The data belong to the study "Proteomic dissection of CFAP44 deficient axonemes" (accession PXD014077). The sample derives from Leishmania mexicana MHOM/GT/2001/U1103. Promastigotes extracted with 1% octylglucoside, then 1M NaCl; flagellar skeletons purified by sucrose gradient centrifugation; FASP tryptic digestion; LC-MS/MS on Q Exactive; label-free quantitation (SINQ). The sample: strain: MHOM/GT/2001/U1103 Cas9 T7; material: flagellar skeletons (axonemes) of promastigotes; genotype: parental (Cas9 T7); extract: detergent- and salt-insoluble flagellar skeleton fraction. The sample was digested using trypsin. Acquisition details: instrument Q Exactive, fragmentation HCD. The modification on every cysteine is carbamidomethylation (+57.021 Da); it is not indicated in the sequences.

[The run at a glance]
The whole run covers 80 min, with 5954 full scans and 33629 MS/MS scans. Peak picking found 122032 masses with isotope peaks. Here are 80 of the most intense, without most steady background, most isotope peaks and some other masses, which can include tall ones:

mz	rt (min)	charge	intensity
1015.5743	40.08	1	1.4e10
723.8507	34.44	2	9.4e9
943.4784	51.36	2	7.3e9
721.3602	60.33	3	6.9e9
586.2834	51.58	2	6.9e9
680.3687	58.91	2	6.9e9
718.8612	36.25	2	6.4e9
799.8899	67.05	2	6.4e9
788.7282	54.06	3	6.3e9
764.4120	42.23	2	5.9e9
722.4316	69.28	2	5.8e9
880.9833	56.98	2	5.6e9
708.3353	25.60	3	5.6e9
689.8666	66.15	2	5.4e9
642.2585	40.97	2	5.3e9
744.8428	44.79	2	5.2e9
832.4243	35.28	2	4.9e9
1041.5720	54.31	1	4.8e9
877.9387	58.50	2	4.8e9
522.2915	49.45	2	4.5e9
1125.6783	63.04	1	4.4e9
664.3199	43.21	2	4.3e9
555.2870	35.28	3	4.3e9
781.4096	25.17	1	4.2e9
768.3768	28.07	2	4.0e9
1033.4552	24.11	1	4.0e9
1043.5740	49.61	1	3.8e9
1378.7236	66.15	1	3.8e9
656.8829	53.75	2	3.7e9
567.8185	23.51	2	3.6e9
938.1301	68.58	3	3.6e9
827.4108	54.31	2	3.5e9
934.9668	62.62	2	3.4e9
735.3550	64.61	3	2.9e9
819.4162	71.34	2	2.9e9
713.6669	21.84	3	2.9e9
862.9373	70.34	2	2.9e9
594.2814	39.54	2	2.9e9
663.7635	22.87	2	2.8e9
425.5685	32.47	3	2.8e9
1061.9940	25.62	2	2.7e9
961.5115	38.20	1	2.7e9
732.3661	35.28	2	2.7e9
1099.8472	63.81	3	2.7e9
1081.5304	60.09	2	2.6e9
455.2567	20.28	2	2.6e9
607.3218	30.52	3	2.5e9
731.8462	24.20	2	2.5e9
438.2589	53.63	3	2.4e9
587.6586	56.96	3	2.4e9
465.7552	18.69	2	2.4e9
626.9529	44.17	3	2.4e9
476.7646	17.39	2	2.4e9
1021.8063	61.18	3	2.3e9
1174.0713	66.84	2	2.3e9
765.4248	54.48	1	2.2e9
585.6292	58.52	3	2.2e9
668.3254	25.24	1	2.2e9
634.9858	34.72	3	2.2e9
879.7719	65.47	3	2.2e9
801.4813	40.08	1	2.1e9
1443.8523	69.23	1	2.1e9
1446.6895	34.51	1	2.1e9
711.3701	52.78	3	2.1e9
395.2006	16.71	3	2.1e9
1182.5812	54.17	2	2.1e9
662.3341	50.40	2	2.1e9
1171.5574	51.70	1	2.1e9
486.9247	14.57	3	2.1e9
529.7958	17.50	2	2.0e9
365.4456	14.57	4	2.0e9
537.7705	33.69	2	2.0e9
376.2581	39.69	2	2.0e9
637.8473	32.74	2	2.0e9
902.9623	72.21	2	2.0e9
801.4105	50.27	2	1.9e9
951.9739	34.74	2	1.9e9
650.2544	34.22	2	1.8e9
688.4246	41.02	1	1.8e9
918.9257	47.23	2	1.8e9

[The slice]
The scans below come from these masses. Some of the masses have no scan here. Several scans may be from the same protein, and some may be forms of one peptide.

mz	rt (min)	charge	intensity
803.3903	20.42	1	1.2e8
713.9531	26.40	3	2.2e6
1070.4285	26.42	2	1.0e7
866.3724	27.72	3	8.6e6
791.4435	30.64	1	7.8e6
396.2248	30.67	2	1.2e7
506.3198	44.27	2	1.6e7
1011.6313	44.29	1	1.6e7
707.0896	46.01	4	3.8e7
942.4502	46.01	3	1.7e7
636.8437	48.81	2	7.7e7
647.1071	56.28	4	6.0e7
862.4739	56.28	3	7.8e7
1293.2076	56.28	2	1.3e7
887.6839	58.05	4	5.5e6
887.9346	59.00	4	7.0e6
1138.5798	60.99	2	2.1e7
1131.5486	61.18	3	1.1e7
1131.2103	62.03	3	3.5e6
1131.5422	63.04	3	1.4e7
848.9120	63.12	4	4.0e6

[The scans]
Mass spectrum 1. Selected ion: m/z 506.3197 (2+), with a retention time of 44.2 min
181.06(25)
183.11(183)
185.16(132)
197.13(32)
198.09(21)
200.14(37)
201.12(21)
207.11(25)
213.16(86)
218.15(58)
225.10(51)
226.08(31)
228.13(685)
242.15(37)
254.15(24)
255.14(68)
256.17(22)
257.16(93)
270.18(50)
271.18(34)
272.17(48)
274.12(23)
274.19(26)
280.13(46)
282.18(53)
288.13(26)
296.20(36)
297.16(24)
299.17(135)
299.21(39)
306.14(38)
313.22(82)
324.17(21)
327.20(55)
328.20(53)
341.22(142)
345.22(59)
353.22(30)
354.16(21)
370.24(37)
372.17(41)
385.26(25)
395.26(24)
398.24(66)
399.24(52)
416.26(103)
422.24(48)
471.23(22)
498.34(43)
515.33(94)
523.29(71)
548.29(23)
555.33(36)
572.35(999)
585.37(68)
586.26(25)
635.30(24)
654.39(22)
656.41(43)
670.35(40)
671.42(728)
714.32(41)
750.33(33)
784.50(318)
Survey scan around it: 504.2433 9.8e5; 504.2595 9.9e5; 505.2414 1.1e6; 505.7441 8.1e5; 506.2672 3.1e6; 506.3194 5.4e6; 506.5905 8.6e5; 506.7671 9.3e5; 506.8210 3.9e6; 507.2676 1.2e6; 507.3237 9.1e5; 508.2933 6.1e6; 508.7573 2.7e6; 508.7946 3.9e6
Peak identities: 572.35 y6, 671.42 y7, 228.13 b3, 784.50 y8, 341.22 b4, 299.17 int(GVAA), 185.16 int(VL-CO), 416.26 y4, 515.33 y5, 257.16 y2-NH3, 213.16 int(VL), 313.22 a4, 345.22 y3, 327.20 int(VGVA), 328.20 y3-NH3, 399.24 y4-NH3, 270.18 int(LVG), 242.15 int(VAA), 200.14 a3, 555.33 y6-NH3, 274.19 y2, 654.39 y7-NH3, 256.17 int(VGV)
Putative IDs:
1) GAVLVGVAAVR (99%)
Source protein: Pumilio/PUF RNA binding protein 7 (LMXM_31_1750, E9B2V1)

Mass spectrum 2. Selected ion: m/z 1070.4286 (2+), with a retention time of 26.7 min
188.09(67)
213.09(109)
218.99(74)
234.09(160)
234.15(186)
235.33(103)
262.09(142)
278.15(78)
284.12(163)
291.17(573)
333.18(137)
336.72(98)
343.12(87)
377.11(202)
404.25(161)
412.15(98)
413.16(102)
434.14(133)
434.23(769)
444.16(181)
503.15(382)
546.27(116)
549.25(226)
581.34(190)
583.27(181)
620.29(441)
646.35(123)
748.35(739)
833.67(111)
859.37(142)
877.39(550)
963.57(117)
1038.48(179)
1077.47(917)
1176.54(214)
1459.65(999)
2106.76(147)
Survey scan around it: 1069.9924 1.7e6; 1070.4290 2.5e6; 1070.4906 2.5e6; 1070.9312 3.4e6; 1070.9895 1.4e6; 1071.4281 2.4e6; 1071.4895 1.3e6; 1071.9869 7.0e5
Peak identities: 1459.65 y15, 1077.47 y11, 434.23 y4, 748.35 y8, 877.39 y9, 620.29 y6, 503.15 b5-H2O, 549.25 y5, 1176.54 y12, 377.11 b3, 583.27 int(PDAVAE), 284.12 int(PDA), 234.09 a2, 262.09 b2, 333.18 y3, 434.14 b4, 213.09 int(PD)
Putative IDs:
1) CTDGSCPDAVAEEGAADTGEK (99%)
Source protein: Pumilio/PUF RNA binding protein 7 (LMXM_31_1750, E9B2V1)

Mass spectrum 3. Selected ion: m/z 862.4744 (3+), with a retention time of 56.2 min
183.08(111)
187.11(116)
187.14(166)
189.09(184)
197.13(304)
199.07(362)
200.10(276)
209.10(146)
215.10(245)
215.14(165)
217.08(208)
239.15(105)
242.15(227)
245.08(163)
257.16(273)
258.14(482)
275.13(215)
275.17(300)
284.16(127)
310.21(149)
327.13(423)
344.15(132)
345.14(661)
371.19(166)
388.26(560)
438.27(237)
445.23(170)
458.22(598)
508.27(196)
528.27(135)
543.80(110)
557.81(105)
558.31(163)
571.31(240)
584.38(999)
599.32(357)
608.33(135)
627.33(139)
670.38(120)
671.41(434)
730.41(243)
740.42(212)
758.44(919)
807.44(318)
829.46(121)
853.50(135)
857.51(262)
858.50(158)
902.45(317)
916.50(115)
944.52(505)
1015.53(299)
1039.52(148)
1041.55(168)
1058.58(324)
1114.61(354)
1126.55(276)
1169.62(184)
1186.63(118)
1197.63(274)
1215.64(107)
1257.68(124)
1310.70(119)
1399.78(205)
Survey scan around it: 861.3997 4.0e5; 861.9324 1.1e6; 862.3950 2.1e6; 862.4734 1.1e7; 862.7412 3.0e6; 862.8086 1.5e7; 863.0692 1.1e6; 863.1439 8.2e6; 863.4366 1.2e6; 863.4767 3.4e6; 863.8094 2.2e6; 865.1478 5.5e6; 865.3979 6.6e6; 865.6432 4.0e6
Peak identities: 584.38 y5, 758.44 y7, 345.14 b3, 458.22 b4, 388.26 y3, 258.14 y2-NH3, 671.41 y6, 327.13 b3-H2O, 199.07 b2-H2O, 599.32 b11-H2O 2+, 1114.61 b10, 1058.58 y10, 807.44 b7, 197.13 int(PV), 275.17 y2, 1015.53 b9, 200.10 int(AQ), 1197.63 b11-H2O, 257.16 y2-H2O, 857.51 y8, 571.31 b5, 438.27 int(PVLQ), 242.15 int(QL), 275.13 int(HH), 740.42 y7-H2O, 217.08 b2, 1399.78 b13, 508.27 b9 2+, 189.09 a2, 1169.62 y11-NH3, 445.23 int(VHHA), 1041.55 y10-NH3, 187.14 int(TL-CO), 371.19 int(VSSP), 215.14 int(TL), 310.21 int(PVL), 209.10 int(HA), 608.33 b11 2+, 284.16 int(SPV), 1257.68 y12, 670.38 b6, 1186.63 y11, 187.11 int(SV), 1215.64 b11, 557.81 b10 2+
Putative IDs:
1) DTQLLVHHAVTLAQNSVSSPVLQK (99%)
Source protein: Pumilio/PUF RNA binding protein 7 (LMXM_31_1750, E9B2V1)

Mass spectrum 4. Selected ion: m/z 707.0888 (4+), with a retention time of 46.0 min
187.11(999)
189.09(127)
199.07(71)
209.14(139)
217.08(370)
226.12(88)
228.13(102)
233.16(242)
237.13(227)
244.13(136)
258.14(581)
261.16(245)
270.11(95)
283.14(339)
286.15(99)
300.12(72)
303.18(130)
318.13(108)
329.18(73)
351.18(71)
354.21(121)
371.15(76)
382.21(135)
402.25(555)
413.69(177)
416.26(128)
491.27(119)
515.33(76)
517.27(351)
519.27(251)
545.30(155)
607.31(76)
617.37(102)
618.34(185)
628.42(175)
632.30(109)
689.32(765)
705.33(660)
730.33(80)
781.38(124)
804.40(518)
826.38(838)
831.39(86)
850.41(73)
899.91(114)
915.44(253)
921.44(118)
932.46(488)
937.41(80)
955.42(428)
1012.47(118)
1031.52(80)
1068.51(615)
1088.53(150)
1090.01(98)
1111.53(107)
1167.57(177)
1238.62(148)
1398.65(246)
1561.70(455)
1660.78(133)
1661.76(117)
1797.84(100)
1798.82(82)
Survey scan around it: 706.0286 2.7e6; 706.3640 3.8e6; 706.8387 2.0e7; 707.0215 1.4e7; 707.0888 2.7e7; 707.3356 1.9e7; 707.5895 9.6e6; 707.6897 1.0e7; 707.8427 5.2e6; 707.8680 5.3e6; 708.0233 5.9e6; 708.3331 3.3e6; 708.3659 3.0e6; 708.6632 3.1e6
Peak identities: 187.11 b2, 826.38 y7, 689.32 y6, 705.33 b14-NH3 2+, 1068.51 y9, 258.14 b3, 402.25 y3, 1561.70 y13, 955.42 y8, 217.08 int(TD), 517.27 y4, 283.14 int(PAN), 519.27 int(PANVH), 1398.65 y12, 237.13 int(VH), 618.34 int(PANVHV), 413.69 y7 2+, 1167.57 y10, 1238.62 y11, 209.14 int(VH-CO), 244.13 int(AAT), 1660.78 y14, 303.18 y2, 189.09 int(TD-CO), 632.30 y5, 318.13 int(TDT), 228.13 int(VQ), 1797.84 y15, 286.15 y2-NH3, 1090.01 y19 2+, 226.12 int(AAT-H2O), 937.41 y8-H2O, 329.18 b4, 300.12 int(TDT-H2O), 199.07 int(TD-H2O), 351.18 int(NVH)
Putative IDs:
1) SVAATDTPANVHVYCAVLEHGDDVQR selected as M+1 (95%)
Source protein: Pumilio/PUF RNA binding protein 7 (LMXM_31_1750, E9B2V1)

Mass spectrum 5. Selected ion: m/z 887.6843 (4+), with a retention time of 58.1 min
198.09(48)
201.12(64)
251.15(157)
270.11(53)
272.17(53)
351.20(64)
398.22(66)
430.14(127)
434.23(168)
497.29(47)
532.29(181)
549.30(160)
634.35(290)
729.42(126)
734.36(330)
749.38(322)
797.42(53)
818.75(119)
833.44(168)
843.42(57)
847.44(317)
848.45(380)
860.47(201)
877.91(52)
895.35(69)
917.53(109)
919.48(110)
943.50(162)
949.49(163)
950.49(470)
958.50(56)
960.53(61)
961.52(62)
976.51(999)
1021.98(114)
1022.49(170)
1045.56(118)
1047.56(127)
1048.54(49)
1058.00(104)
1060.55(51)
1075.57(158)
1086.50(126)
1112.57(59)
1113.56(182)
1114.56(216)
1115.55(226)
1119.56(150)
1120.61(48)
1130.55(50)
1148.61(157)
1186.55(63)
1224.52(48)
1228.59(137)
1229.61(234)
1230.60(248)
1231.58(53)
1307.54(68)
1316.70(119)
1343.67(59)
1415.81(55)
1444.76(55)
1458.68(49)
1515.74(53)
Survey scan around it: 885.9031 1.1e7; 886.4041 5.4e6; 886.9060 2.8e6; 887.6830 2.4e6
Peak identities: 976.51 y10, 848.45 y8, 734.36 b6, 749.38 y7, 847.44 b7, 634.35 y6, 532.29 b4, 434.23 y4, 943.50 b8-NH3, 1075.57 y11, 1148.61 b10, 1047.56 b9, 1316.70 b12, 1021.98 b20 2+, 919.48 y9, 201.12 int(LS), 1186.55 b24 2+, 960.53 b8, 958.50 y10-H2O, 1444.76 b14, 1120.61 a10
Putative IDs:
1) RLFDAMLLSTPAGAHSN[Deamidated]GSDAGSNTVGAVDTVATSR (85%)
Source protein: Pumilio/PUF RNA binding protein 7 (LMXM_31_1750, E9B2V1)

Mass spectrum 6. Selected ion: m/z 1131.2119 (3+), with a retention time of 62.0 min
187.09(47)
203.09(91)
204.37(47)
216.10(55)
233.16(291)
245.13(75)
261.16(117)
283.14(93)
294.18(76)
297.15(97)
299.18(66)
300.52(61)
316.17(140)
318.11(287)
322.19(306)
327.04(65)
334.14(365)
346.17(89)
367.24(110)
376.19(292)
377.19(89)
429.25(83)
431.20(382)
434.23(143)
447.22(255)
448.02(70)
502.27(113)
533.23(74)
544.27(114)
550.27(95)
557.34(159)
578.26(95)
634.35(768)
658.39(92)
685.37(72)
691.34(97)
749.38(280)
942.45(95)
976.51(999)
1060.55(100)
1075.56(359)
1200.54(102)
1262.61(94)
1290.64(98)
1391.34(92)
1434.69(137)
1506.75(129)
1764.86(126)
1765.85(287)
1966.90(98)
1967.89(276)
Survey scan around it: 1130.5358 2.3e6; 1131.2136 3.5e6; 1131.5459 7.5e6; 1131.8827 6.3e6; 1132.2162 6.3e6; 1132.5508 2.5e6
Compared with scan 5, the neutral mass is about 156.09 Da lighter. Shared peaks include scan 5's y4, y6, y7, y10 and y11. Moved by the same mass: scan 5's b4 to 376.19 (b3 here), b6 to 578.26 (b5 here), b7 to 691.34 (b6 here).
Peak identities: 976.51 y10, 634.35 y6, 431.20 int(DAML), 1075.56 y11, 376.19 b3, 233.16 a2, 318.11 int(DAM), 749.38 y7, 447.22 b4, 434.23 y4, 316.17 int(AML), 1434.69 y15, 1764.86 y19, 261.16 b2, 1200.54 y26 2+, 1966.90 y21, 297.15 int(PAGA), 691.34 b6, 578.26 b5, 550.27 a5, 203.09 int(AM), 346.17 y3-NH3, 429.25 int(AMLL), 245.13 int(ML), 216.10 int(NT)
Putative IDs:
1) LFDAMLLSTPAGAHSN[Deamidated]GSDAGSNTVGAVDTVATSR (65%)
2) LFDAMLLSTPAGAHSNGSDAGSN[Deamidated]TVGAVDTVATSR (15%)
These differ only in where the modification sits.
Source protein: Pumilio/PUF RNA binding protein 7 (LMXM_31_1750, E9B2V1), if the peptide is right

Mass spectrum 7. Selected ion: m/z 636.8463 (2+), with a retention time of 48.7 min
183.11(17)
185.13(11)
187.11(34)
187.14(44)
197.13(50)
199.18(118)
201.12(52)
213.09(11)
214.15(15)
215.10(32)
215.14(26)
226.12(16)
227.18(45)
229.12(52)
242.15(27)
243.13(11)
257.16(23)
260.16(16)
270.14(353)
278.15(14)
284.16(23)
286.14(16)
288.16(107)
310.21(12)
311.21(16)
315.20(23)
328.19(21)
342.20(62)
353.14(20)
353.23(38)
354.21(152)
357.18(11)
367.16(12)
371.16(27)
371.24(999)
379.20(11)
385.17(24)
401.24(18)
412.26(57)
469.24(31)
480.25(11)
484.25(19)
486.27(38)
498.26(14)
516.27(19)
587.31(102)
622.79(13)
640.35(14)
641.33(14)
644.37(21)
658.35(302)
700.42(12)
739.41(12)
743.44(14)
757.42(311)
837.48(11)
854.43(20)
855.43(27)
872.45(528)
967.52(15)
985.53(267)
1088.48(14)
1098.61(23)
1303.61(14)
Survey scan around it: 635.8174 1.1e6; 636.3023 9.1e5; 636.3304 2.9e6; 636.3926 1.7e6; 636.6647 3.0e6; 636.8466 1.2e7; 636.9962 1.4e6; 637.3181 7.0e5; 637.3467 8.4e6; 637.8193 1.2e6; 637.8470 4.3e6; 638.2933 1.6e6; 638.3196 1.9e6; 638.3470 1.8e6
Peak identities: 371.24 y3, 872.45 y8, 270.14 b3-H2O, 757.42 y7, 658.35 y6, 985.53 y9, 354.21 y3-NH3, 199.18 int(II-CO), 288.16 b3, 587.31 y5, 342.20 int(IID), 229.12 int(ID), 201.12 int(SI), 197.13 int(PV), 227.18 int(II), 486.27 y4, 353.23 y3-H2O, 187.11 int(DV-CO), 215.10 int(DV), 469.24 y4-NH3, 855.43 y8-NH3, 385.17 int(ATDP), 1098.61 y10, 257.16 y2-NH3, 328.19 int(IDV), 854.43 y8-H2O, 516.27 b5, 401.24 b4, 183.11 int(SI-H2O), 286.14 int(DVA), 260.16 a3, 967.52 y9-H2O, 640.35 y6-H2O, 641.33 y6-NH3, 498.26 b5-H2O, 739.41 y7-H2O, 213.09 int(DP)
Putative IDs:
1) SSIIDVATDPVR (99%)
Source protein: Pumilio/PUF RNA binding protein 7 (LMXM_31_1750, E9B2V1)

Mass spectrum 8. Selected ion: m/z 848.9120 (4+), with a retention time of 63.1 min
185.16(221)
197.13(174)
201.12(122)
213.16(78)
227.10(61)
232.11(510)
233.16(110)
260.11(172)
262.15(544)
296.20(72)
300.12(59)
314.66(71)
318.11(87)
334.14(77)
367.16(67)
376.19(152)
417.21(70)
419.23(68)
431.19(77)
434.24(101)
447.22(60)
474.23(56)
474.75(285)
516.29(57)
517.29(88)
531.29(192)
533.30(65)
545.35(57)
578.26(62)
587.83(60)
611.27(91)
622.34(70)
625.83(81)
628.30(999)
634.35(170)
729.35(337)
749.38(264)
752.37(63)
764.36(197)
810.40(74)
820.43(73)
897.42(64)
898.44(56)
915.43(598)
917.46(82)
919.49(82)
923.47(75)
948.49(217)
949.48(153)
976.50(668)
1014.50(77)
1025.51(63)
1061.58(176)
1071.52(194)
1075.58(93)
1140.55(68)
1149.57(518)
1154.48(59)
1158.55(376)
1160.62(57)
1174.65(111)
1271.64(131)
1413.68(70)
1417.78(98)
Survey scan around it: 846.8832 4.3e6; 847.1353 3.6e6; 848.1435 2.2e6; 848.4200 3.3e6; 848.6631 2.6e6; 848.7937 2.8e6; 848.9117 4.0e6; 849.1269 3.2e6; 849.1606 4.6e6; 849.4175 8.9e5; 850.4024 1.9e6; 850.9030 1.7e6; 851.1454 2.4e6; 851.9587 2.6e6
Peak identities: 976.50 y10, 262.15 y2, 749.38 y7, 634.35 y6, 376.19 b3, 233.16 a2, 434.24 y4, 1075.58 y11, 318.11 int(DAM), 919.49 y9, 334.14 int(FDA), 431.19 int(DAML), 417.21 y4-NH3, 419.23 a4, 533.30 y5, 578.26 b5, 447.22 b4, 1160.62 b11
Putative IDs:
1) LFDAMLLSTPAGAHSNGSDAGSNTVGAVDTVATSR selected as M+2 (45%)
2) LFDAMLLSTPAGAHSN[Deamidated]GSDAGSNTVGAVDTVATSR selected as M+1 (40%)
3) LFDAMLLSTPAGAHSNGSDAGSN[Deamidated]TVGAVDTVATSR selected as M+1 (5%)
The 1 Da shift has two readings: isotope or deamidation.
Source protein: Pumilio/PUF RNA binding protein 7 (LMXM_31_1750, E9B2V1)

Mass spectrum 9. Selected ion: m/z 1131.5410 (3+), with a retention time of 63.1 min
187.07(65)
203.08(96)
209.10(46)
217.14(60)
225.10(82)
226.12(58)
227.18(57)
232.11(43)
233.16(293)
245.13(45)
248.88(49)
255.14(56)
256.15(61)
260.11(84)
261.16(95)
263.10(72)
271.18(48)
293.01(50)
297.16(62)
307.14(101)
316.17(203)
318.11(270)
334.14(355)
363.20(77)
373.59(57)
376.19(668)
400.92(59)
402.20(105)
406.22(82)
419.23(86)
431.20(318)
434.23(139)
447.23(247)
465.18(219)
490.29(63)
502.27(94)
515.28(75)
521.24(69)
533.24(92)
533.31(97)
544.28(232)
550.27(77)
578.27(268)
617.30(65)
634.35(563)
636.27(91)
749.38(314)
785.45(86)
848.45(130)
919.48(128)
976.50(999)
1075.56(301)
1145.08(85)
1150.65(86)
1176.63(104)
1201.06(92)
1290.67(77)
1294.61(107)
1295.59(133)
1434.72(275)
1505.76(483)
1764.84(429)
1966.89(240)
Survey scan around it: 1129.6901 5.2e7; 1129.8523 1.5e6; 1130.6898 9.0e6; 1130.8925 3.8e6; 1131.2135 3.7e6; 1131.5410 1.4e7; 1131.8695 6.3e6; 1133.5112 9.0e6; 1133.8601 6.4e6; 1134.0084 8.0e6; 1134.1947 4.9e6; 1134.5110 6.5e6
Peak identities: 976.50 y10, 376.19 b3, 634.35 y6, 1505.76 y16, 1764.84 y19, 334.14 int(FDA), 431.20 int(DAML), 749.38 y7, 1075.56 y11, 233.16 a2, 1434.72 y15, 318.11 int(DAM), 578.27 b5, 447.23 b4, 1966.89 y21, 465.18 int(FDAM), 316.17 int(AML), 434.23 y4, 848.45 y8, 919.48 y9, 1294.61 y28 2+, 402.20 int(SNTV), 1176.63 y12, 533.31 y5, 203.08 int(AM), 261.16 b2, 419.23 a4, 225.10 int(HS), 1290.67 y13, 363.20 y3, 550.27 a5, 263.10 int(FD), 187.07 int(DA), 297.16 int(PAGA), 217.14 int(ML-CO), 226.12 int(PAG), 227.18 int(LL), 209.10 int(AH), 245.13 int(ML)
Putative IDs:
1) LFDAMLLSTPAGAHSN[Deamidated]GSDAGSNTVGAVDTVATSR selected as M+1 (90%)
Source protein: Pumilio/PUF RNA binding protein 7 (LMXM_31_1750, E9B2V1)

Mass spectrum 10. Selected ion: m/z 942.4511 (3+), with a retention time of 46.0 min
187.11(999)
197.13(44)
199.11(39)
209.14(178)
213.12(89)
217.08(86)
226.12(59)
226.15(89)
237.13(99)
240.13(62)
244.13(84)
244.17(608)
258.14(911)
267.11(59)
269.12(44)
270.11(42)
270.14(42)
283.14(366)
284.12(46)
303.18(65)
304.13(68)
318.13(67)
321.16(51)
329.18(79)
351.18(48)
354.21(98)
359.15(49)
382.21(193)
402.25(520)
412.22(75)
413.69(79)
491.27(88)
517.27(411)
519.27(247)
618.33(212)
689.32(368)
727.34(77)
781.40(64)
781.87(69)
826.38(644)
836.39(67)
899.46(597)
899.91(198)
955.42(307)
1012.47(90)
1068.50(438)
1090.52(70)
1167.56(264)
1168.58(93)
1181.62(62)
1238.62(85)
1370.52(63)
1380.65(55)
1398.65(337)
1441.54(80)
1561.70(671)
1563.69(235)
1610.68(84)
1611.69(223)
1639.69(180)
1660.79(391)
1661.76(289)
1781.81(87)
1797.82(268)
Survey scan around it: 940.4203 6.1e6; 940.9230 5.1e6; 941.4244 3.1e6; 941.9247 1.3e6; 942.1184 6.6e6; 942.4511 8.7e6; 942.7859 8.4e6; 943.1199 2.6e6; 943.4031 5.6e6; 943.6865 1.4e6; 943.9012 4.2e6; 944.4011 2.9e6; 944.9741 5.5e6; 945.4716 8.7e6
Peak identities: 187.11 b2, 258.14 b3, 1561.70 y13, 826.38 y7, 402.25 y3, 1068.50 y9, 517.27 y4, 1660.79 y14, 689.32 y6, 283.14 int(PAN), 1398.65 y12, 955.42 y8, 1797.82 y15, 1167.56 y10, 519.27 int(PANVH), 618.33 int(PANVHV), 382.21 int(PANV), 209.14 int(VH-CO), 237.13 int(VH), 217.08 int(TD), 1238.62 y11, 244.13 int(AAT), 413.69 y7 2+, 329.18 b4, 412.22 b5-H2O, 318.13 int(TDT), 303.18 y2, 240.13 b3-H2O, 226.12 int(AAT-H2O), 1380.65 y12-H2O, 359.15 int(AATD), 351.18 int(NVH), 270.14 int(TPA), 199.11 int(TP)
Putative IDs:
1) SVAATDTPANVHVYCAVLEHGDDVQR selected as M+1 (95%)
2) SVAATDTPAN[Deamidated]VHVYCAVLEHGDDVQR (5%)
The 1 Da shift has two readings: isotope or deamidation.
Source protein: Pumilio/PUF RNA binding protein 7 (LMXM_31_1750, E9B2V1)

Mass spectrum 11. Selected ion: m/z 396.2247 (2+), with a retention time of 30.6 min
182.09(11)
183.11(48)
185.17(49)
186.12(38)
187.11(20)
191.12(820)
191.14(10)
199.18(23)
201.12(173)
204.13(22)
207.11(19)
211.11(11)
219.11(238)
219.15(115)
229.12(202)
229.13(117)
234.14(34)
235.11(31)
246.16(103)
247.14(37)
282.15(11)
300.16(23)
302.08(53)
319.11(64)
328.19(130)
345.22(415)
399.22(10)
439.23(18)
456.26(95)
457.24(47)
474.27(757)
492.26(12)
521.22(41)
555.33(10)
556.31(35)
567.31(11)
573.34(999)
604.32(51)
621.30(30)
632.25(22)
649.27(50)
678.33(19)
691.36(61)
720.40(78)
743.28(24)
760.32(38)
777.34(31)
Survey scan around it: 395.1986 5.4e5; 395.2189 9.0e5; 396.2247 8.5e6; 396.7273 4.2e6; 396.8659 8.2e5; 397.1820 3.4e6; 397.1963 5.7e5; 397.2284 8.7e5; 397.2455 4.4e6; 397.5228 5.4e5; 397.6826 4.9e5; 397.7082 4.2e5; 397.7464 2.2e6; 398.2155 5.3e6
Peak identities: 573.34 y5, 191.12 a2, 474.27 y4, 345.22 y3, 219.11 b2, 229.12 int(VE), 201.12 int(VE-CO), 328.19 y3-NH3, 229.13 y2-NH3, 219.15 int(FV-CO), 246.16 y2, 456.26 y4-H2O, 720.40 y6, 457.24 y4-NH3, 247.14 int(FV), 556.31 y5-NH3, 300.16 int(EVA), 282.15 int(EVA-H2O), 211.11 int(VE-H2O), 399.22 int(VEVA), 555.33 y5-H2O
Putative IDs:
1) AFVEVAR (99%)
Source protein: Pumilio/PUF RNA binding protein 7 (LMXM_31_1750, E9B2V1)

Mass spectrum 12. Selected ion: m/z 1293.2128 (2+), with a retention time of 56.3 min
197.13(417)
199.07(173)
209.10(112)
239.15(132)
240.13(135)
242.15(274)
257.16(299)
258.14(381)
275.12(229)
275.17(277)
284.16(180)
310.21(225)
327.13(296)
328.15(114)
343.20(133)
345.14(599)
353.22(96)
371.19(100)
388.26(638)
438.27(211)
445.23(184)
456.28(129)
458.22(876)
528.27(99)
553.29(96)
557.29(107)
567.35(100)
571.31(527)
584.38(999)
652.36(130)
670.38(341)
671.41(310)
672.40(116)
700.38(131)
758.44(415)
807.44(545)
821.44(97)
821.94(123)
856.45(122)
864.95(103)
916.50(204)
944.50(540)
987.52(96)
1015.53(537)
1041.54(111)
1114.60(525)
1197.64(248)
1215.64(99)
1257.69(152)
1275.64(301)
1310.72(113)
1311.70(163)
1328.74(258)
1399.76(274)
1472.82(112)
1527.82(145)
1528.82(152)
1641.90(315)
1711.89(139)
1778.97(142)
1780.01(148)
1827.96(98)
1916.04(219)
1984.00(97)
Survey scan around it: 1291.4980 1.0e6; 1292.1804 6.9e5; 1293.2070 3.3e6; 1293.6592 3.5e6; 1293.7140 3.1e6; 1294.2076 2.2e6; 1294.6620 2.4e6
Same neutral mass as scan 3, at another charge and at about the same time. The peaks in common include that scan's b11, b13, y2, y3, y5, y6, y7 and y12.
Peak identities: 584.38 y5, 458.22 b4, 388.26 y3, 345.14 b3, 807.44 b7, 944.50 b8, 1015.53 b9, 571.31 b5, 1114.60 b10, 197.13 int(PV), 758.44 y7, 258.14 y2-NH3, 670.38 b6, 671.41 y6, 257.16 y2-H2O, 327.13 b3-H2O, 275.17 y2, 1399.76 b13, 242.15 int(QL), 1328.74 b12, 1197.64 b11-H2O, 275.12 int(HH), 310.21 int(PVL), 1916.04 y18, 438.27 int(PVLQ), 916.50 a8, 445.23 int(VHHA), 284.16 int(SPV), 199.07 b2-H2O, 1311.70 b12-NH3, 1257.69 y12, 1528.82 b14 isotope, 1527.82 b14, 1778.97 y17, 1711.89 b16-NH3, 343.20 int(TQL), 700.38 b13 2+, 652.36 b6-H2O, 456.28 int(TQLL), 821.94 b15 2+ isotope, 856.45 b16-NH3 2+, 1310.72 b12-H2O, 209.10 int(HA), 864.95 b16 2+, 567.35 y5-NH3, 371.19 int(VSSP), 1215.64 b11, 1827.96 b17, 821.44 b15 2+, 1984.00 b19-H2O, 553.29 b5-H2O
Putative IDs:
1) DTQLLVHHAVTLAQNSVSSPVLQK (99%)
Source protein: Pumilio/PUF RNA binding protein 7 (LMXM_31_1750, E9B2V1)

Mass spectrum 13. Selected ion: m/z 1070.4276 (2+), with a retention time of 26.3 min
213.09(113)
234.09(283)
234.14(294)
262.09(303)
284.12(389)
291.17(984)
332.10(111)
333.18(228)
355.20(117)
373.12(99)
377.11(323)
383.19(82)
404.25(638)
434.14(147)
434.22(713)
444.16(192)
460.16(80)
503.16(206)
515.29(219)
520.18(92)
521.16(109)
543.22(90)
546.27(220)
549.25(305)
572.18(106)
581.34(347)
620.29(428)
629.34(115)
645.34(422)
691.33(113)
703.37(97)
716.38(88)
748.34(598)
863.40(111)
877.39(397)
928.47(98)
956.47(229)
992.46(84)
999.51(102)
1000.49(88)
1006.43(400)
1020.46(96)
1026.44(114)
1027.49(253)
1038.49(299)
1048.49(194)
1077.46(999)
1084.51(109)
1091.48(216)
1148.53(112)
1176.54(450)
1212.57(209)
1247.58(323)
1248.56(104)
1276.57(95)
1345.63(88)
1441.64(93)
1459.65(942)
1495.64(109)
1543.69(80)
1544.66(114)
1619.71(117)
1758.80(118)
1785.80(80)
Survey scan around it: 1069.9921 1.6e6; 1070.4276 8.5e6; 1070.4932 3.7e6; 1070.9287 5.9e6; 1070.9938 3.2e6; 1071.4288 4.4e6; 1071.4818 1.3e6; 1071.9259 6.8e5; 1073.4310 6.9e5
Same precursor as scan 2 and at about the same time. The peaks in common include that scan's y4, y5, y6, y8, y9, y11, y12 and y15.
Peak identities: 1077.46 y11, 1459.65 y15, 434.22 y4, 748.34 y8, 1176.54 y12, 620.29 y6, 1006.43 y10, 877.39 y9, 284.12 int(PDA), 1247.58 y13, 377.11 b3, 549.25 y5, 262.09 b2, 234.09 a2, 333.18 y3, 503.16 b5-H2O, 444.16 int(CPDA), 434.14 b4, 1619.71 y16, 213.09 int(PD), 691.33 y7, 521.16 b5, 373.12 int(CPD), 1441.64 y15-H2O, 383.19 int(PDAV)
Putative IDs:
1) CTDGSCPDAVAEEGAADTGEK (99%)
Source protein: Pumilio/PUF RNA binding protein 7 (LMXM_31_1750, E9B2V1)
Likely co-fragmented peptide: M[Oxidation]REIVSCQAGQCGNQIGSK (2+, m/z 1069.99): 234.14 y2, 291.17 y3, 404.25 y4, 546.27 b4, 645.34 b5, 703.37 y7, 1020.46 b8, 1048.49 y10, 1148.53 b10, 1276.57 b11

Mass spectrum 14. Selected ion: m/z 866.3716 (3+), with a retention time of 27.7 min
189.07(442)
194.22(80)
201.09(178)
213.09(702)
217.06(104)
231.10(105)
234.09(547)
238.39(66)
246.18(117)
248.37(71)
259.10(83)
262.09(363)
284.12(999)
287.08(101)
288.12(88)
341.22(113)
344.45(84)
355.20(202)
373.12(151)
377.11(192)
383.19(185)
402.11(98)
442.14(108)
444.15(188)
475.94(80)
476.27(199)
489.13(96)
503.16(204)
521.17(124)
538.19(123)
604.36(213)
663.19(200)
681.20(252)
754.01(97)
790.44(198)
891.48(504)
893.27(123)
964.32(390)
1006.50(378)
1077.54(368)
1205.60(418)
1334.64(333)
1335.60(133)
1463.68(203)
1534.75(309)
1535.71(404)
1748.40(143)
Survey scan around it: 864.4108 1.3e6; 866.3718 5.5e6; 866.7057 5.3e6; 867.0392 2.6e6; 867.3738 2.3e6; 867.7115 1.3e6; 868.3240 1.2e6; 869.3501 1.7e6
Against scan 2, the neutral mass is about 457.25 Da heavier. Shared peaks include scan 2's b2 and b3. Moved by the same mass: that scan's y3 to 790.44 (y7 here), y4 to 891.48 (y8 here), y5 to 1006.50 (y9 here), y6 to 1077.54 (y10 here), y8 to 1205.60 (y12 here).
Peak identities: 284.12 int(PDA), 213.09 int(PD), 234.09 a2, 891.48 y8, 1205.60 y12, 964.32 b9, 1006.50 y9, 1077.54 y10, 262.09 b2, 1334.64 y13, 604.36 y5, 503.16 b5-H2O, 1463.68 y14, 663.19 b6-H2O, 476.27 y4, 790.44 y7, 377.11 b3, 444.15 int(CPDA), 383.19 int(PDAV), 201.09 int(AE), 373.12 int(CPD), 521.17 b5, 893.27 b8, 246.18 y2, 231.10 int(TE), 288.12 int(ADT)
Putative IDs:
1) CTDGSCPDAVAEEGAADTGEKTEVK (99%)
Source protein: Pumilio/PUF RNA binding protein 7 (LMXM_31_1750, E9B2V1)

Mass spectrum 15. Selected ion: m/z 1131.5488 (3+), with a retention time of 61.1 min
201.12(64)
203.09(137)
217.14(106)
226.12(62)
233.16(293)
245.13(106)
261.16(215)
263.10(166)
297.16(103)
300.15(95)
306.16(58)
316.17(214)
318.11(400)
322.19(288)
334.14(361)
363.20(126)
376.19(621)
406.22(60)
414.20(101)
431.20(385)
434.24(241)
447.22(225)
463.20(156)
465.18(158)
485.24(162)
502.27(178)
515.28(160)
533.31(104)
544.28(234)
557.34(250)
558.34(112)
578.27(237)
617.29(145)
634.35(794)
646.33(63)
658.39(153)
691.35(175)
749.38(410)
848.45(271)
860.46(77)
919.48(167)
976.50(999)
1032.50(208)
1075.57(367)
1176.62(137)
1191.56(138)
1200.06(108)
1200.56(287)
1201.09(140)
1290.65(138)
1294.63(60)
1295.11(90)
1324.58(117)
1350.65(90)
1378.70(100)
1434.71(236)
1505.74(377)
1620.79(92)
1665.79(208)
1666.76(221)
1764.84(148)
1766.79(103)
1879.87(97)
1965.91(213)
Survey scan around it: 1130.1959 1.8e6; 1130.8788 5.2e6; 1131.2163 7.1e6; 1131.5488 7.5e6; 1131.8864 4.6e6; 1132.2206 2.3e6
Peak identities: 976.50 y10, 634.35 y6, 376.19 b3, 749.38 y7, 318.11 int(DAM), 431.20 int(DAML), 1505.74 y16, 1075.57 y11, 334.14 int(FDA), 233.16 a2, 1200.56 y26 2+ isotope, 848.45 y8, 434.24 y4, 578.27 b5, 1434.71 y15, 447.22 b4, 261.16 b2, 316.17 int(AML), 1965.91 y21, 1665.79 b17-H2O, 691.35 b6, 919.48 y9, 263.10 int(FD), 465.18 int(FDAM), 1764.84 y19, 1191.56 y26-NH3 2+, 1290.65 y13, 1176.62 y12, 203.09 int(AM), 363.20 y3, 1200.06 y26 2+, 533.31 y5, 297.16 int(PAGA), 1620.79 y17, 1350.65 y29 2+, 201.12 int(LS), 226.12 int(PAG)
Putative IDs:
1) LFDAMLLSTPAGAHSNGSDAGSNTVGAVDTVATSR selected as M+2 (98%)
Source protein: Pumilio/PUF RNA binding protein 7 (LMXM_31_1750, E9B2V1)

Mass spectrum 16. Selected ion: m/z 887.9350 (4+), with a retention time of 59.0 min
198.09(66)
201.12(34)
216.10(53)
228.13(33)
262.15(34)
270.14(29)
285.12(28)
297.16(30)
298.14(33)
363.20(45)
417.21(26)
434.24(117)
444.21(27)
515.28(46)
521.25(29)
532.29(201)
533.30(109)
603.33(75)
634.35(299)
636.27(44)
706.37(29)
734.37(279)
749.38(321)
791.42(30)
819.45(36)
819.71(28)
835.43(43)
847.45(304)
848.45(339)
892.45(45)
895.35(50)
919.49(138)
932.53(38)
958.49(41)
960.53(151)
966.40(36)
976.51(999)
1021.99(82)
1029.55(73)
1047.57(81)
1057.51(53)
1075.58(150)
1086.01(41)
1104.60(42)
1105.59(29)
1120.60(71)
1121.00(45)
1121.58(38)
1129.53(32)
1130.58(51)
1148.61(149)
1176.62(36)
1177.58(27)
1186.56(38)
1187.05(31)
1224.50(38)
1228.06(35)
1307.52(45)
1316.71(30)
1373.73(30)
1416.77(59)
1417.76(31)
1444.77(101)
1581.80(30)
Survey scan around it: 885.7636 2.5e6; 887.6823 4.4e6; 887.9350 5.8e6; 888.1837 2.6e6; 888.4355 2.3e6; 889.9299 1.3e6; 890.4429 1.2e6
Peak identities: 976.51 y10, 848.45 y8, 749.38 y7, 847.45 b7, 634.35 y6, 734.37 b6, 532.29 b4, 960.53 b8, 1075.58 y11, 1148.61 b10, 919.49 y9, 434.24 y4, 533.30 y5, 1444.77 b14, 1021.99 b20 2+, 1047.57 b9, 603.33 b5, 1029.55 b9-H2O, 198.09 int(NT-H2O), 1416.77 a14, 216.10 int(NT), 1057.51 b21 2+, 892.45 b17 2+, 363.20 y3, 1121.00 b23-NH3 2+, 1086.01 b22 2+, 958.49 y10-H2O, 1186.56 b24 2+, 1176.62 y12, 1228.06 b25-H2O 2+, 201.12 int(LS), 262.15 y2, 228.13 int(VGA), 1129.53 b23 2+, 1316.71 b12, 297.16 int(PAGA), 791.42 b15 2+, 1373.73 b13, 270.14 int(TPA), 521.25 int(PAGAHS), 706.37 a6, 417.21 y4-NH3
Putative IDs:
1) RLFDAMLLSTPAGAHSN[Deamidated]GSDAGSNTVGAVDTVATSR selected as M+1 (90%)
Source protein: Pumilio/PUF RNA binding protein 7 (LMXM_31_1750, E9B2V1)

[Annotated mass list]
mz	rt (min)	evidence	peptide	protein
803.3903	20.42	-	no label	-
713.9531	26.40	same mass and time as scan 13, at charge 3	CTDGSCPDAVAEEGAADTGEK	Pumilio/PUF RNA binding protein 7 (E9B2V1)
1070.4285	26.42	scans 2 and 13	CTDGSCPDAVAEEGAADTGEK	Pumilio/PUF RNA binding protein 7 (E9B2V1)
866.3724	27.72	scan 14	CTDGSCPDAVAEEGAADTGEKTEVK	Pumilio/PUF RNA binding protein 7 (E9B2V1)
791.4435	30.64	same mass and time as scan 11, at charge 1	AFVEVAR	Pumilio/PUF RNA binding protein 7 (E9B2V1)
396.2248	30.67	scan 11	AFVEVAR	Pumilio/PUF RNA binding protein 7 (E9B2V1)
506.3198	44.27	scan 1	GAVLVGVAAVR	Pumilio/PUF RNA binding protein 7 (E9B2V1)
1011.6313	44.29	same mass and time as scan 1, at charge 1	GAVLVGVAAVR	Pumilio/PUF RNA binding protein 7 (E9B2V1)
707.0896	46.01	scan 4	SVAATDTPANVHVYCAVLEHGDDVQR selected as M+1	Pumilio/PUF RNA binding protein 7 (E9B2V1)
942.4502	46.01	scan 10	SVAATDTPANVHVYCAVLEHGDDVQR selected as M+1	Pumilio/PUF RNA binding protein 7 (E9B2V1)
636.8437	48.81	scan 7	SSIIDVATDPVR	Pumilio/PUF RNA binding protein 7 (E9B2V1)
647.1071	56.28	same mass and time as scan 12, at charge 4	DTQLLVHHAVTLAQNSVSSPVLQK	Pumilio/PUF RNA binding protein 7 (E9B2V1)
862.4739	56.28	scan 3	DTQLLVHHAVTLAQNSVSSPVLQK	Pumilio/PUF RNA binding protein 7 (E9B2V1)
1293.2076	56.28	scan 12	DTQLLVHHAVTLAQNSVSSPVLQK	Pumilio/PUF RNA binding protein 7 (E9B2V1)
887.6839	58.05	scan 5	RLFDAMLLSTPAGAHSN[Deamidated]GSDAGSNTVGAVDTVATSR	Pumilio/PUF RNA binding protein 7 (E9B2V1)
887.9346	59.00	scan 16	RLFDAMLLSTPAGAHSN[Deamidated]GSDAGSNTVGAVDTVATSR selected as M+1	Pumilio/PUF RNA binding protein 7 (E9B2V1)
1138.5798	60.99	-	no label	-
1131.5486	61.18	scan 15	LFDAMLLSTPAGAHSNGSDAGSNTVGAVDTVATSR selected as M+2	Pumilio/PUF RNA binding protein 7 (E9B2V1)
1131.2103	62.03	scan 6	LFDAMLLSTPAGAHSN[Deamidated]GSDAGSNTVGAVDTVATSR (uncertain)	Pumilio/PUF RNA binding protein 7 (E9B2V1), if the peptide is right
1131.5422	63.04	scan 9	LFDAMLLSTPAGAHSN[Deamidated]GSDAGSNTVGAVDTVATSR selected as M+1	Pumilio/PUF RNA binding protein 7 (E9B2V1)
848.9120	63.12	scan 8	LFDAMLLSTPAGAHSNGSDAGSNTVGAVDTVATSR selected as M+2 (uncertain)	Pumilio/PUF RNA binding protein 7 (E9B2V1)

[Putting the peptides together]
- Scans 1, 2, 3, 4, 5, 7, 8, 9, 10, 11, 12, 13, 14, 15 and 16: 9 peptides of Pumilio/PUF RNA binding protein 7 (LMXM_31_1750, E9B2V1). These scans cover residues 295-320, 342-352, 360-395, 423-434, 440-446, 453-476 and 587-611 of its 779 residues. Scan 6 may belong here too.